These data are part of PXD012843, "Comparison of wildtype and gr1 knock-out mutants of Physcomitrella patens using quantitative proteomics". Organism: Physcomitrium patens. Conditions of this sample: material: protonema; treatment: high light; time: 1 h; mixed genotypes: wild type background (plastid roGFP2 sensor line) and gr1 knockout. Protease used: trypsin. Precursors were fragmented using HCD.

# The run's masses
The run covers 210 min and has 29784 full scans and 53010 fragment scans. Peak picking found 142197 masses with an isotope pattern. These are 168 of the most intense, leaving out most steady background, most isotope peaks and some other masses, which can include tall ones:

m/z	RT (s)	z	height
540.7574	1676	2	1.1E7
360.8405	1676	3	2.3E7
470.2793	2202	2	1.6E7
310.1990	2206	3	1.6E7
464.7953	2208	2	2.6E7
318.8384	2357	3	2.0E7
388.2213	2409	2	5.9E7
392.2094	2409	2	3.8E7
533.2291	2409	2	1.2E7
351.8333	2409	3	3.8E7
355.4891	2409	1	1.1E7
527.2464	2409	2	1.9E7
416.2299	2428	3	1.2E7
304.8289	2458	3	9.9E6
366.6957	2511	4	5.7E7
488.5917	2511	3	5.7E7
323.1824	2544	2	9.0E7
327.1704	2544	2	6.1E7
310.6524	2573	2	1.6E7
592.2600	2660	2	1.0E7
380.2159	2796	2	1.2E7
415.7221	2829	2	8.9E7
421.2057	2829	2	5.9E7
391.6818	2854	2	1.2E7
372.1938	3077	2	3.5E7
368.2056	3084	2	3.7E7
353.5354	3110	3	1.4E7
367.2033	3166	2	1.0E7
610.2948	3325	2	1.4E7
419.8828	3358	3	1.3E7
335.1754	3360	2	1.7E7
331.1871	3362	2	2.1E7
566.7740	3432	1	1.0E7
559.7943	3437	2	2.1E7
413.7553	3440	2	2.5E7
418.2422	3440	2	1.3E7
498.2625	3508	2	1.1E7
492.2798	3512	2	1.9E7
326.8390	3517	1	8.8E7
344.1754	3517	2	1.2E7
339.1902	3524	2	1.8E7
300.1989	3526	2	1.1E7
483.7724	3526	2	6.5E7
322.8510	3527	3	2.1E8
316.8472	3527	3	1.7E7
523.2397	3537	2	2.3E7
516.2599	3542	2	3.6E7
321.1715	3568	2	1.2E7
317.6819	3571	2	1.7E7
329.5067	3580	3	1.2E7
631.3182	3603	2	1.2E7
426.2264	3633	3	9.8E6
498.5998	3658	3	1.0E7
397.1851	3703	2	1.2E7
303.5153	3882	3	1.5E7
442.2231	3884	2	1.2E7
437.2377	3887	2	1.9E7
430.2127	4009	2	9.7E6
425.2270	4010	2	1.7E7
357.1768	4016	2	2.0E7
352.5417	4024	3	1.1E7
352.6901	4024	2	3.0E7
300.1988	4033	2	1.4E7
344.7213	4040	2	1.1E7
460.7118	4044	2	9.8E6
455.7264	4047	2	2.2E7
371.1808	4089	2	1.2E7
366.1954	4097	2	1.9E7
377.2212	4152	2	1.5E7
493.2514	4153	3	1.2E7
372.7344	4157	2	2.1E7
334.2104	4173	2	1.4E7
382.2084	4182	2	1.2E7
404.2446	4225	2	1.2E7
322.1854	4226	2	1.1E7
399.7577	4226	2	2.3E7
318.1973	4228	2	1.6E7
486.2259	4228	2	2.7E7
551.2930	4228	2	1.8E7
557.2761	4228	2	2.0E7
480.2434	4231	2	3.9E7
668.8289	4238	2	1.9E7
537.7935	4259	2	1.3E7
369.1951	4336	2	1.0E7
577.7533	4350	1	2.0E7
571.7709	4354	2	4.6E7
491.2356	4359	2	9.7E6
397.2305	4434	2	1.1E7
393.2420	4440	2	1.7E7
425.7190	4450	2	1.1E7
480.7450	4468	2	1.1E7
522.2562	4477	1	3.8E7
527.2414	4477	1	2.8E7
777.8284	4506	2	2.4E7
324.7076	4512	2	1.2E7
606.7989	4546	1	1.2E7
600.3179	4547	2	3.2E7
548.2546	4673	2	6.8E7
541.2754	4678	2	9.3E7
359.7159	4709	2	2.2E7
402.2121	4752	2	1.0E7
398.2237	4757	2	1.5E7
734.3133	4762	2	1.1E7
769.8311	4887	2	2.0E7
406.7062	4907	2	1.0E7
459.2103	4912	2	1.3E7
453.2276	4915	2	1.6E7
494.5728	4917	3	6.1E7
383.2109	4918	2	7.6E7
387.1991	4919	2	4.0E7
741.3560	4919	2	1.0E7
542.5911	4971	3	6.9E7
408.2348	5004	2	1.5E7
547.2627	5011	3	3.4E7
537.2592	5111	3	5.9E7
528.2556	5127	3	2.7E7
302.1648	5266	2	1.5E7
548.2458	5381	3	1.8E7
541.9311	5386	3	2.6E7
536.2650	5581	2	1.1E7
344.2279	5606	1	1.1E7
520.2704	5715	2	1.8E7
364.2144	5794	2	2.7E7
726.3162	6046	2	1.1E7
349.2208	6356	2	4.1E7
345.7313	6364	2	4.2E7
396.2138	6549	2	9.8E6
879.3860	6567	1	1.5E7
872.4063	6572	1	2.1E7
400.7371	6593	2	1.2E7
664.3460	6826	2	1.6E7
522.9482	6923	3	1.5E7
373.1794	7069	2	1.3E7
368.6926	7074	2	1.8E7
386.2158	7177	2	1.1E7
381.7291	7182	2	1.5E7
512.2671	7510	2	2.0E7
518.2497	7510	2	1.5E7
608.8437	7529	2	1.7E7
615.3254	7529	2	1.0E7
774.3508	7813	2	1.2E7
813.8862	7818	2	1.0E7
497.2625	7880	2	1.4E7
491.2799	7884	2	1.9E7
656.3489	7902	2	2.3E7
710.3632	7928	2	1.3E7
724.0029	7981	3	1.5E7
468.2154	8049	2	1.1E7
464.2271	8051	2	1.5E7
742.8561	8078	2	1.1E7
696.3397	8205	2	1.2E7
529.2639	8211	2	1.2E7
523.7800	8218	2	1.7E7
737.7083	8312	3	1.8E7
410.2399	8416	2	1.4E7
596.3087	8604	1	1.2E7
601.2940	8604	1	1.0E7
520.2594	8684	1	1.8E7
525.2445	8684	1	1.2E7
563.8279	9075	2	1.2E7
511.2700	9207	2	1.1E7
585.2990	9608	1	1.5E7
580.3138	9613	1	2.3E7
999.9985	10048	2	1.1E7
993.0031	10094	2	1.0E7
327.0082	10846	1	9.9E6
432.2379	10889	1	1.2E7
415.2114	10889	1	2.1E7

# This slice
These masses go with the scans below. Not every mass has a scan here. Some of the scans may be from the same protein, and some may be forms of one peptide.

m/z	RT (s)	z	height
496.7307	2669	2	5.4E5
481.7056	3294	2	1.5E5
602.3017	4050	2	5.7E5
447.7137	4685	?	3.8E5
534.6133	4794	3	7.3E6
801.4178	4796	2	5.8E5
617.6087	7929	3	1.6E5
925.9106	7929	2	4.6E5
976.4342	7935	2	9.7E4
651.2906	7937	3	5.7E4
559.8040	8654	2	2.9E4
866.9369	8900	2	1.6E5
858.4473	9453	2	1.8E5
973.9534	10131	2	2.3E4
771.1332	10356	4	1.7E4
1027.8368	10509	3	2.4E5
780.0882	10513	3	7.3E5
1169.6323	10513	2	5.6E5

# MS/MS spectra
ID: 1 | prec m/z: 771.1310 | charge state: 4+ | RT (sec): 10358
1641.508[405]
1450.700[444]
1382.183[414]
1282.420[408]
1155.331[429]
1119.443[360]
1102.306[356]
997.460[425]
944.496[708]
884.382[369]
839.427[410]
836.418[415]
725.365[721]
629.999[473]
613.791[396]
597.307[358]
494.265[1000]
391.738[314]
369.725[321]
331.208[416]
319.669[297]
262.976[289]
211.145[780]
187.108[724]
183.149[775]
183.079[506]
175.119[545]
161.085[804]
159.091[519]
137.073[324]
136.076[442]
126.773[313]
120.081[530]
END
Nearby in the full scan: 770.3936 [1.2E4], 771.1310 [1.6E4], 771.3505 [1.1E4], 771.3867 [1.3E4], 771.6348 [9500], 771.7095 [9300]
Proposed sequence: YASIC(+57.02)QDNGLAPIVEPEILLDGDHGIDR isolated at M+1, low, 50%; YASIC(+57.02)QDN(+0.98)GLAPIVEPEILLDGDHGIDR, low, 40%
Either deamidation, or the instrument picked a heavier isotope.
Source protein: Fructose-bisphosphate aldolase (LOC112274252, A0A2K1IRE6)
Fragment ions for the first candidate:
mz,ion
175.119,y1
597.307,y5
884.382,y8
997.460,y9
725.365,y13²⁺
839.427,y15²⁺
944.496,y17²⁺
629.999,y17³⁺
1450.700,y27-NH3²⁺
136.076,Y immonium

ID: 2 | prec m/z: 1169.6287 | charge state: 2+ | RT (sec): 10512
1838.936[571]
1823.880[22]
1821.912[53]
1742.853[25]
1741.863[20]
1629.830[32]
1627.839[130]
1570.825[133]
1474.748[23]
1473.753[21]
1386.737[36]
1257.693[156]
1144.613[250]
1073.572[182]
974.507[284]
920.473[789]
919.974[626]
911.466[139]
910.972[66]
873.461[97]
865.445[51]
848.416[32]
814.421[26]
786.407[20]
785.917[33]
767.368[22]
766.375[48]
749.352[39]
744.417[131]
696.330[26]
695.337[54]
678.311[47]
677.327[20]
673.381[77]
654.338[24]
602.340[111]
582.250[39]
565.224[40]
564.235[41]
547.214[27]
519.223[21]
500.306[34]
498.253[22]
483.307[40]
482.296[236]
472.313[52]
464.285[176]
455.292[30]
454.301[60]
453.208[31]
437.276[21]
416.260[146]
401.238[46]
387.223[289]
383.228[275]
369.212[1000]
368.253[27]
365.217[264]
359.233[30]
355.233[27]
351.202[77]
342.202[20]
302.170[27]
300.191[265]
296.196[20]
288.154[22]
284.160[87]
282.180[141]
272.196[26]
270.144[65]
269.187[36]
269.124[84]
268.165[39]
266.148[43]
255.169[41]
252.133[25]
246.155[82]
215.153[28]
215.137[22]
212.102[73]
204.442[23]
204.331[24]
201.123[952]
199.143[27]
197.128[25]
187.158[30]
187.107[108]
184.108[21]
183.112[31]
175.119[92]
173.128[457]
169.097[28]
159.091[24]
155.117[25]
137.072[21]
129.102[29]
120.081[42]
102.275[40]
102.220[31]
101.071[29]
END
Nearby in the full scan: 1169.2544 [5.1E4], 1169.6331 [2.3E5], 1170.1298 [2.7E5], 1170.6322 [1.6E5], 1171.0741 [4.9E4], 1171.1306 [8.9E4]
Proposed sequence: TVVSIPNGPSELAVTEAAWGLAR, very high, 99%
Source protein: Fructose-bisphosphate aldolase (LOC112274252, A0A2K1IRE6)
Fragment ions:
mz,ion
175.119,y1
246.155,y2
359.233,y3
416.260,y4
602.340,y5
673.381,y6
744.417,y7
873.461,y8
974.507,y9
1073.572,y10
1144.613,y11
1257.693,y12
1386.737,y13
1473.753,y14
1570.825,y15
785.917,y15²⁺
1627.839,y16
814.421,y16²⁺
1741.863,y17
1838.936,y18
919.974,y18²⁺
201.123,b2
300.191,b3
387.223,b4
500.306,b5
1821.912,y18-NH3
910.972,y18-H2O²⁺
911.466,y18-NH3²⁺
183.112,b2-H2O
282.180,b3-H2O
369.212,b4-H2O
482.296,b5-H2O
173.128,a2
272.196,a3
472.313,a5
169.097,int. VS-H2O
184.108,int. PN-CO
187.107,int. VS
199.143,int. VV
212.102,int. PN
269.124,int. PNG
453.208,int. PNGPS
498.253,int. PSELA
582.250,int. PNGPSE
159.091,W immonium
920.473,y18²⁺ iso1
1474.748,y14 iso1
1742.853,y17 iso1

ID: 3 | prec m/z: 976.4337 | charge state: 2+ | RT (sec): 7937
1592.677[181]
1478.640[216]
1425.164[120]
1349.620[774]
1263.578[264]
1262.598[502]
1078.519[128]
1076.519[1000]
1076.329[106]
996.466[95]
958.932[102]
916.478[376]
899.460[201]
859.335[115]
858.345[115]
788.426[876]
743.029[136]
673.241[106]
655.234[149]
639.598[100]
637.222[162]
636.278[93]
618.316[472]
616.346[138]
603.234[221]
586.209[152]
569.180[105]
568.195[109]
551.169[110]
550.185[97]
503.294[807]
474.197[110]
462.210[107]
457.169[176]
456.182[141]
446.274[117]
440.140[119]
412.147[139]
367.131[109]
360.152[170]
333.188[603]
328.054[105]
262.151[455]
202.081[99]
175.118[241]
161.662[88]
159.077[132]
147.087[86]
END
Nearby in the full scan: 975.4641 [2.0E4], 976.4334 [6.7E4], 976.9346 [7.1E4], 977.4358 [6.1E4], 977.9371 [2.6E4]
Proposed sequence: TGSNNESWC(+57.02)QGLDGLASR, very high, 99%
Source protein: Fructose-bisphosphate aldolase (LOC112274252, A0A2K1IRE6)
Fragment ions:
mz,ion
175.118,y1
262.151,y2
333.188,y3
446.274,y4
503.294,y5
618.316,y6
788.426,y8
916.478,y9
1076.519,y10
1262.598,y11
1349.620,y12
1478.640,y13
159.077,b2
360.152,b4
474.197,b5
603.234,b6
899.460,y9-NH3
456.182,b5-H2O
457.169,b5-NH3
586.209,b6-NH3
673.241,b7-NH3
858.345,b8-H2O
859.335,b8-NH3
202.081,int. SN

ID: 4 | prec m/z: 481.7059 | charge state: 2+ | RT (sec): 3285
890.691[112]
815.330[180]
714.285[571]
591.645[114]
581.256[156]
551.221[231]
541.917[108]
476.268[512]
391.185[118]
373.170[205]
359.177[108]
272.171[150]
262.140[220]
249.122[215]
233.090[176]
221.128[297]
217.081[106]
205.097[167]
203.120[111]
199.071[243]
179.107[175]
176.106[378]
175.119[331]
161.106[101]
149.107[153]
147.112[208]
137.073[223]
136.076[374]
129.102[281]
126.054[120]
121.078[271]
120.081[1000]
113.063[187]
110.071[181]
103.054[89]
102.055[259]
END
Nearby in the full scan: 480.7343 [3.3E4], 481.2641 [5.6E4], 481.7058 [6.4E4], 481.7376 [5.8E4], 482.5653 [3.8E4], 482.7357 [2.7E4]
Proposed sequence: FTYTC(+57.02)DR, high, 95%
Source protein: Uncharacterized protein (LOC112281458, A0A7I4DIJ6)
Fragment ions:
mz,ion
175.119,y1
551.221,y4
714.285,y5
815.330,y6
249.122,b2
221.128,a2
120.081,F immonium
136.076,Y immonium

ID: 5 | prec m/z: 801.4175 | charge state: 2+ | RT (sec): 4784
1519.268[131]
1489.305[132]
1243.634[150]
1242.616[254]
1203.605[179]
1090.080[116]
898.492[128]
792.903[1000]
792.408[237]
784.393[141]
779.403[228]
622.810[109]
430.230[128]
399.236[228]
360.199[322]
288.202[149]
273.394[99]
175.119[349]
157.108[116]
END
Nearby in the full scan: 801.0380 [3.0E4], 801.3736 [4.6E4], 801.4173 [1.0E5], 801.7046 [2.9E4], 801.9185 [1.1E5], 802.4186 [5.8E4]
Proposed sequence: RLESIGLENTEANR, high, 90%
Source protein: Fructose-bisphosphate aldolase (LOC112274252, A0A2K1IRE6)
Fragment ions:
mz,ion
175.119,y1
360.199,y3
1203.605,y11
399.236,b3
898.492,b8
1242.616,b11
157.108,y1-H2O
792.408,prec-H2O²⁺
792.903,prec-NH3²⁺

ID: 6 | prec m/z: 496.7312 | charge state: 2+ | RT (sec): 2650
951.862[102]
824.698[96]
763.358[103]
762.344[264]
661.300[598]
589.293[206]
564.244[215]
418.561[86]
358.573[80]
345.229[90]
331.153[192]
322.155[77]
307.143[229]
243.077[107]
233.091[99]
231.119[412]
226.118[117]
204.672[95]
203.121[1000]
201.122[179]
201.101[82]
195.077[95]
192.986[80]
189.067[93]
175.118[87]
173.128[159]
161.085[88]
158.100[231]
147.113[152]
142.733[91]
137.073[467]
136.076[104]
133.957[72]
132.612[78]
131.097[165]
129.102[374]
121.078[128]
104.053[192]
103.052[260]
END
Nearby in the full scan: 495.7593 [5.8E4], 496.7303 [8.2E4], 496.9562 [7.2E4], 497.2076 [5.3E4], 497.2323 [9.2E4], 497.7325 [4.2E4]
Proposed sequence: MVTPGAEC(+57.02)K, very high, 99%
Source protein: Fructose-bisphosphate aldolase (LOC112274252, A0A2K1IRE6)
Fragment ions:
mz,ion
147.113,y1
307.143,y2
564.244,y5
661.300,y6
331.153,y6²⁺
762.344,y7
231.119,b2
129.102,y1-H2O
203.121,a2
173.128,int. VT-CO
201.122,int. VT
226.118,int. PGA
104.053,M immonium

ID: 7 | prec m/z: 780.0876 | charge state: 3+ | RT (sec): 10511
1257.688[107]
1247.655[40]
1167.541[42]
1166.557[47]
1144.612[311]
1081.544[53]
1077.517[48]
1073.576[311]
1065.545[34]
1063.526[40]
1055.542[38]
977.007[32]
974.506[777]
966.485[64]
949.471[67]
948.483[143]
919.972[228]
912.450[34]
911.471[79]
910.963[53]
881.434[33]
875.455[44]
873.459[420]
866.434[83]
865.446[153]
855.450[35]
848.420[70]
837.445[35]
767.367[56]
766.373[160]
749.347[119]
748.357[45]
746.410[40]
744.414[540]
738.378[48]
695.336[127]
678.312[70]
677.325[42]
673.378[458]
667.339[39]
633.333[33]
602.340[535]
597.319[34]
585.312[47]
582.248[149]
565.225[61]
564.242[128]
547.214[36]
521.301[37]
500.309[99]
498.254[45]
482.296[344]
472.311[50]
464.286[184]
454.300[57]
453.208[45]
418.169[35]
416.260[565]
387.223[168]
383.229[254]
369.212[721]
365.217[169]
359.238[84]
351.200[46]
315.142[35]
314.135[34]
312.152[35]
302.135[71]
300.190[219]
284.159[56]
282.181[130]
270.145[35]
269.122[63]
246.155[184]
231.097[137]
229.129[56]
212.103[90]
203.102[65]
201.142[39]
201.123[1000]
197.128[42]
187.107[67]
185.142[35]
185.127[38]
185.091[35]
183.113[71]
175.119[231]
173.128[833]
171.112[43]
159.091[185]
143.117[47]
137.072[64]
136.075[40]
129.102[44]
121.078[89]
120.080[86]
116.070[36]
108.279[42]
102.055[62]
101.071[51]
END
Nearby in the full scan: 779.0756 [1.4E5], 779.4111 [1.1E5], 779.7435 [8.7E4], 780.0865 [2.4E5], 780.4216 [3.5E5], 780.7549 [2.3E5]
The same neutral mass as scan 2, at another charge and at about the same time. Shared peaks include scan 2's y6, y7, y8, y9, y10, y11, y12 and y18²⁺.
Proposed sequence: TVVSIPNGPSELAVTEAAWGLAR, very high, 99%
Source protein: Fructose-bisphosphate aldolase (LOC112274252, A0A2K1IRE6)
Fragment ions:
mz,ion
175.119,y1
246.155,y2
359.238,y3
416.260,y4
602.340,y5
673.378,y6
744.414,y7
873.459,y8
974.506,y9
1073.576,y10
1144.612,y11
1257.688,y12
919.972,y18²⁺
201.123,b2
300.190,b3
387.223,b4
500.309,b5
1081.544,b11
229.129,y2-NH3
585.312,y5-NH3
855.450,y8-H2O
910.963,y18-H2O²⁺
911.471,y18-NH3²⁺
183.113,b2-H2O
282.181,b3-H2O
369.212,b4-H2O
482.296,b5-H2O
1063.526,b11-H2O
1247.655,b13-H2O
173.128,a2
472.311,a5
143.117,int. AV-CO
171.112,int. AV
185.091,int. PS
185.127,int. LA
187.107,int. VS
203.102,int. TE-CO
212.103,int. PN
231.097,int. TE
269.122,int. PNG
302.135,int. TEA
314.135,int. PSE
315.142,int. AWG
453.208,int. PNGPS
498.254,int. PSELA
582.248,int. PNGPSE
597.319,int. PSELAV
102.055,E immonium
159.091,W immonium

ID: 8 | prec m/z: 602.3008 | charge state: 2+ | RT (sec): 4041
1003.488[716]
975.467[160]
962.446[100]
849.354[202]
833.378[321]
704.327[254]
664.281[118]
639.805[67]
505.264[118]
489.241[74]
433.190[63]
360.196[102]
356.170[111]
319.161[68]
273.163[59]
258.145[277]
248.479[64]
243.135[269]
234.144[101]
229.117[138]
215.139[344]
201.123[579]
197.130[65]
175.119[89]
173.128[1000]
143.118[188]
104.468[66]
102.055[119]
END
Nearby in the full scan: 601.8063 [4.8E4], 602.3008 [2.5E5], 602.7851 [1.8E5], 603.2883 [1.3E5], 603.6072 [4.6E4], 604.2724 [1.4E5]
Proposed sequence: SIGLENTEANR, very high, 99%
Source protein: Fructose-bisphosphate aldolase (LOC112274252, A0A2K1IRE6)
Fragment ions:
mz,ion
175.119,y1
360.196,y3
489.241,y4
704.327,y6
833.378,y7
1003.488,y9
201.123,b2
258.145,b3
173.128,a2
215.139,int. LE-CO
243.135,int. LE
102.055,E immonium

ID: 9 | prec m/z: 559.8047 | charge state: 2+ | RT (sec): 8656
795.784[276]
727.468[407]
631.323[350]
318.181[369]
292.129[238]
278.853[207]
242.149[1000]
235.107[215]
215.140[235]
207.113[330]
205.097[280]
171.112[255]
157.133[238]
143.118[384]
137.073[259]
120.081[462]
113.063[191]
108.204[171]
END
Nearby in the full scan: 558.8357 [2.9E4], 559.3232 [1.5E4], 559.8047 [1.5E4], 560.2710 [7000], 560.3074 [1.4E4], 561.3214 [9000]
Proposed sequence: AVAVFPDFPR, high, 90%
Source protein: AMP-dependent synthetase/ligase domain-containing protein (LOC112282561, A9T5L2)
Fragment ions:
mz,ion
631.323,y5
171.112,b2
242.149,b3
143.118,a2
318.181,int. AVF
120.081,F immonium

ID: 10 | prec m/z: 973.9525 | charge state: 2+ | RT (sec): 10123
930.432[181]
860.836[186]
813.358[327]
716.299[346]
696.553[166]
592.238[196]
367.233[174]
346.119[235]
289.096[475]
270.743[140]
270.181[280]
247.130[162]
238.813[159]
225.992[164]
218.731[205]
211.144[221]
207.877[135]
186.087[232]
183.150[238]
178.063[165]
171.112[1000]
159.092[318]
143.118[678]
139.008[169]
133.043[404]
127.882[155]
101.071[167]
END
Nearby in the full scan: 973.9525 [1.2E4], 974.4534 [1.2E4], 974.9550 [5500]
Proposed sequence: GLVPLTGSNNESWC(+57.02)QGLD, high, 85%
Source protein: Fructose-bisphosphate aldolase (LOC112274252, A0A2K1IRE6)
Fragment ions:
mz,ion
247.130,y2
592.238,y5
171.112,b2
270.181,b3
367.233,b4
143.118,a2
346.119,int. C(+57.02)QG
101.071,Q immonium
133.043,C(cam) immonium
159.092,W immonium

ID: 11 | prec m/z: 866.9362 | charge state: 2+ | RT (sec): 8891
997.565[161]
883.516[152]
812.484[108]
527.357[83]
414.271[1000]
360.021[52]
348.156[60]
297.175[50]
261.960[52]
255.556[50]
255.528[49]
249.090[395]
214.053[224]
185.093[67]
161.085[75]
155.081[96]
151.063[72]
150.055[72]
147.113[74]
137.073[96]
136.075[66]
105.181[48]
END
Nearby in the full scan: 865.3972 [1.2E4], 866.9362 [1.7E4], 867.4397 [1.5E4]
Proposed sequence: TM(+15.99)VDC(+57.02)LNAN(+0.98)GILPGIK, low, 50%; TM(+15.99)VDC(+57.02)LNAN(+0.98)GIIPGIK, low, 50%
The I/L forms fit the peaks equally well.
Source protein: Fructose-bisphosphate aldolase (LOC112274252, A0A2K1IRE6)
Fragment ions for the first candidate:
mz,ion
147.113,y1
414.271,y4
527.357,y5
812.484,y8
883.516,y9
997.565,y10
249.090,b2
348.156,b3
185.093,b2-CH4SO
155.081,int. PG

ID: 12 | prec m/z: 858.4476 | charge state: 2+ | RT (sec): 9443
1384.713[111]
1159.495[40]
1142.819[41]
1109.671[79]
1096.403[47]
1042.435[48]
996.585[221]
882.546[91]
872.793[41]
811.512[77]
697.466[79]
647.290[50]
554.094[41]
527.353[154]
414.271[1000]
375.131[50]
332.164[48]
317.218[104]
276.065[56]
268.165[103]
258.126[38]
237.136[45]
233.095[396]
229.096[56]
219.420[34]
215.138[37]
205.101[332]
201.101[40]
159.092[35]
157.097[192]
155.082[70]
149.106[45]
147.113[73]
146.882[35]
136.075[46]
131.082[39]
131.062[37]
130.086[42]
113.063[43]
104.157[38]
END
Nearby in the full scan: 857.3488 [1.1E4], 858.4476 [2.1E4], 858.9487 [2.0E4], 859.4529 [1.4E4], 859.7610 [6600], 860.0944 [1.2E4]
Proposed sequence: TMVDC(+57.02)LNANGILPGIK, low, 50%; TMVDC(+57.02)LNANGIIPGIK, low, 50%
The I/L forms fit the peaks equally well.
Source protein: Fructose-bisphosphate aldolase (LOC112274252, A0A2K1IRE6)
Fragment ions for the first candidate:
mz,ion
147.113,y1
317.218,y3
414.271,y4
527.353,y5
697.466,y7
811.512,y8
882.546,y9
996.585,y10
1109.671,y11
1384.713,y13
233.095,b2
332.164,b3
130.086,y1-NH3
205.101,a2
155.082,int. PG
268.165,int. LPG
276.065,int. DC(+57.02)
375.131,int. VDC(+57.02)

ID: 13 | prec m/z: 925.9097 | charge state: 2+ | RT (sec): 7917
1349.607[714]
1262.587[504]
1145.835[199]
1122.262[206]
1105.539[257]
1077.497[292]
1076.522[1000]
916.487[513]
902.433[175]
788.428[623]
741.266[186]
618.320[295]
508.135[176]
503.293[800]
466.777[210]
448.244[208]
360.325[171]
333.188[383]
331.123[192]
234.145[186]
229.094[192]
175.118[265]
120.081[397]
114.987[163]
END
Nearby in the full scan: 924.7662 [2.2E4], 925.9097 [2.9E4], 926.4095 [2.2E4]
Relative to scan 3, the neutral mass is about 101.05 Da lighter. Recurring here: scan 3's y3, y5, y6, y8, y9, y10, y11 and y12.
Proposed sequence: GSNNESWC(+57.02)QGLDGLASR, very high, 99%
Source protein: Fructose-bisphosphate aldolase (LOC112274252, A0A2K1IRE6)
Fragment ions:
mz,ion
175.118,y1
333.188,y3
503.293,y5
618.320,y6
788.428,y8
916.487,y9
1076.522,y10
1262.587,y11
1349.607,y12
229.094,int. NN
331.123,int. NES

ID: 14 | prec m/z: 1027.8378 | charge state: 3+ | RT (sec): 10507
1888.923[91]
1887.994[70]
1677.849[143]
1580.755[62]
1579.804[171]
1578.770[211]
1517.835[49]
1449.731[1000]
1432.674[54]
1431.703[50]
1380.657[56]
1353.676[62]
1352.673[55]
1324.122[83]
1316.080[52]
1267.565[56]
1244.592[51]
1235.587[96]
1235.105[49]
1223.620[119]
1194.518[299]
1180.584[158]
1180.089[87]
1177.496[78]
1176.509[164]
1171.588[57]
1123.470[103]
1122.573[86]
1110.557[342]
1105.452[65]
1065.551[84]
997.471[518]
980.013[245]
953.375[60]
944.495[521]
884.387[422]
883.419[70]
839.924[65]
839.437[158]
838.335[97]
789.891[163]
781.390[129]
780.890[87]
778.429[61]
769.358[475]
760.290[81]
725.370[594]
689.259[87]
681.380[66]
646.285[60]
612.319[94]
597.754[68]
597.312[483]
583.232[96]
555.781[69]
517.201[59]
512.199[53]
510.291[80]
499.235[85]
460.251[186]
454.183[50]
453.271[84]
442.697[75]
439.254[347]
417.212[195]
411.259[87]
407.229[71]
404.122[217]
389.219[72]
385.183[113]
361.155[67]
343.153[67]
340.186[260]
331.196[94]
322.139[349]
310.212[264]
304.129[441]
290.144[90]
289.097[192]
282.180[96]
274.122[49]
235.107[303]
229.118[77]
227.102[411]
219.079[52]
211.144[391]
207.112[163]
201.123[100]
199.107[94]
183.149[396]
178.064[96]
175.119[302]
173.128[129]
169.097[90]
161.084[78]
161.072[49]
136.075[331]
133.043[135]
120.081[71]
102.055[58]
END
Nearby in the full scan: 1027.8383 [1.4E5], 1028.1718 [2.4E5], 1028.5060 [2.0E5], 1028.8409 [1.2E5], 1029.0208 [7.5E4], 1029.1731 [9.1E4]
Proposed sequence: YASIC(+57.02)QDN(+0.98)GLAPIVEPEILLDGDHGIDR, high, 90%
Source protein: Fructose-bisphosphate aldolase (LOC112274252, A0A2K1IRE6)
Fragment ions:
mz,ion
175.119,y1
290.144,y2
460.251,y4
597.312,y5
769.358,y7
385.183,y7²⁺
884.387,y8
442.697,y8²⁺
997.471,y9
499.235,y9²⁺
1110.557,y10
555.781,y10²⁺
1223.620,y11
612.319,y11²⁺
1352.673,y12
1449.731,y13
725.370,y13²⁺
1578.770,y14
789.891,y14²⁺
1677.849,y15
839.437,y15²⁺
1887.994,y17
944.495,y17²⁺
980.013,y18²⁺
1122.573,y21²⁺
1180.089,y22²⁺
1324.122,y24²⁺
1380.657,y25²⁺
235.107,b2
322.139,b3
838.335,b7
953.375,b8
1123.470,b10
1194.518,b11
1431.703,y13-H2O
780.890,y14-H2O²⁺
781.390,y14-NH3²⁺
1171.588,y22-NH3²⁺
1235.105,y23-H2O²⁺
1235.587,y23-NH3²⁺
304.129,b3-H2O
417.212,b4-H2O
1105.452,b10-H2O
1176.509,b11-H2O
1177.496,b11-NH3
207.112,a2
169.097,int. AP
173.128,int. SI-CO
183.149,int. PI-CO
199.107,int. EP-CO
201.123,int. SI
211.144,int. PI
227.102,int. EP
229.118,int. VE
274.122,int. IC(+57.02)
282.180,int. LAP
289.097,int. C(+57.02)Q
310.212,int. PIV
340.186,int. PEI
361.155,int. SIC(+57.02)
404.122,int. C(+57.02)QD
439.254,int. PIVE
453.271,int. PEIL
681.380,int. PEILLD
102.055,E immonium
133.043,C(cam) immonium
136.075,Y immonium
1180.584,y22²⁺ iso1
1353.676,y12 iso1

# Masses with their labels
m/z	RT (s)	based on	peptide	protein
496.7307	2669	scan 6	MVTPGAEC(+57.02)K	Fructose-bisphosphate aldolase (A0A2K1IRE6)
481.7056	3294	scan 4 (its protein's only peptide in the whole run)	FTYTC(+57.02)DR	Uncharacterized protein (A0A7I4DIJ6) (rests on one peptide)
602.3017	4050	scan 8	SIGLENTEANR	Fructose-bisphosphate aldolase (A0A2K1IRE6)
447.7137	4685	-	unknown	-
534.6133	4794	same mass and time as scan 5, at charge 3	RLESIGLENTEANR	Fructose-bisphosphate aldolase (A0A2K1IRE6)
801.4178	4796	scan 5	RLESIGLENTEANR	Fructose-bisphosphate aldolase (A0A2K1IRE6)
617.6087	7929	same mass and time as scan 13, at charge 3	GSNNESWC(+57.02)QGLDGLASR	Fructose-bisphosphate aldolase (A0A2K1IRE6)
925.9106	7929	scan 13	GSNNESWC(+57.02)QGLDGLASR	Fructose-bisphosphate aldolase (A0A2K1IRE6)
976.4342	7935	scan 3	TGSNNESWC(+57.02)QGLDGLASR	Fructose-bisphosphate aldolase (A0A2K1IRE6)
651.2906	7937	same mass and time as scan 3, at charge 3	TGSNNESWC(+57.02)QGLDGLASR	Fructose-bisphosphate aldolase (A0A2K1IRE6)
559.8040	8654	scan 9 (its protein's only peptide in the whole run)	AVAVFPDFPR	AMP-dependent synthetase/ligase domain-containing protein (A9T5L2) (rests on one peptide)
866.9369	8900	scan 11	TM(+15.99)VDC(+57.02)LNAN(+0.98)GILPGIK (I or L uncertain)	Fructose-bisphosphate aldolase (A0A2K1IRE6)
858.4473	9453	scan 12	TMVDC(+57.02)LNANGILPGIK (I or L uncertain)	Fructose-bisphosphate aldolase (A0A2K1IRE6)
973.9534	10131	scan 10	GLVPLTGSNNESWC(+57.02)QGLD	Fructose-bisphosphate aldolase (A0A2K1IRE6)
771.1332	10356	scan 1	YASIC(+57.02)QDNGLAPIVEPEILLDGDHGIDR isolated at M+1 (uncertain)	Fructose-bisphosphate aldolase (A0A2K1IRE6)
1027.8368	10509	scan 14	YASIC(+57.02)QDN(+0.98)GLAPIVEPEILLDGDHGIDR	Fructose-bisphosphate aldolase (A0A2K1IRE6)
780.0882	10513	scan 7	TVVSIPNGPSELAVTEAAWGLAR	Fructose-bisphosphate aldolase (A0A2K1IRE6)
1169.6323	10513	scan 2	TVVSIPNGPSELAVTEAAWGLAR	Fructose-bisphosphate aldolase (A0A2K1IRE6)

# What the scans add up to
- Scans 1, 2, 3, 5, 6, 7, 8, 10, 11, 12, 13 and 14: 9 peptides of Fructose-bisphosphate aldolase (LOC112274252, A0A2K1IRE6). These scans cover residues 77-90, 126-141, 145-167, 183-233 and 265-273 of its 393 residues.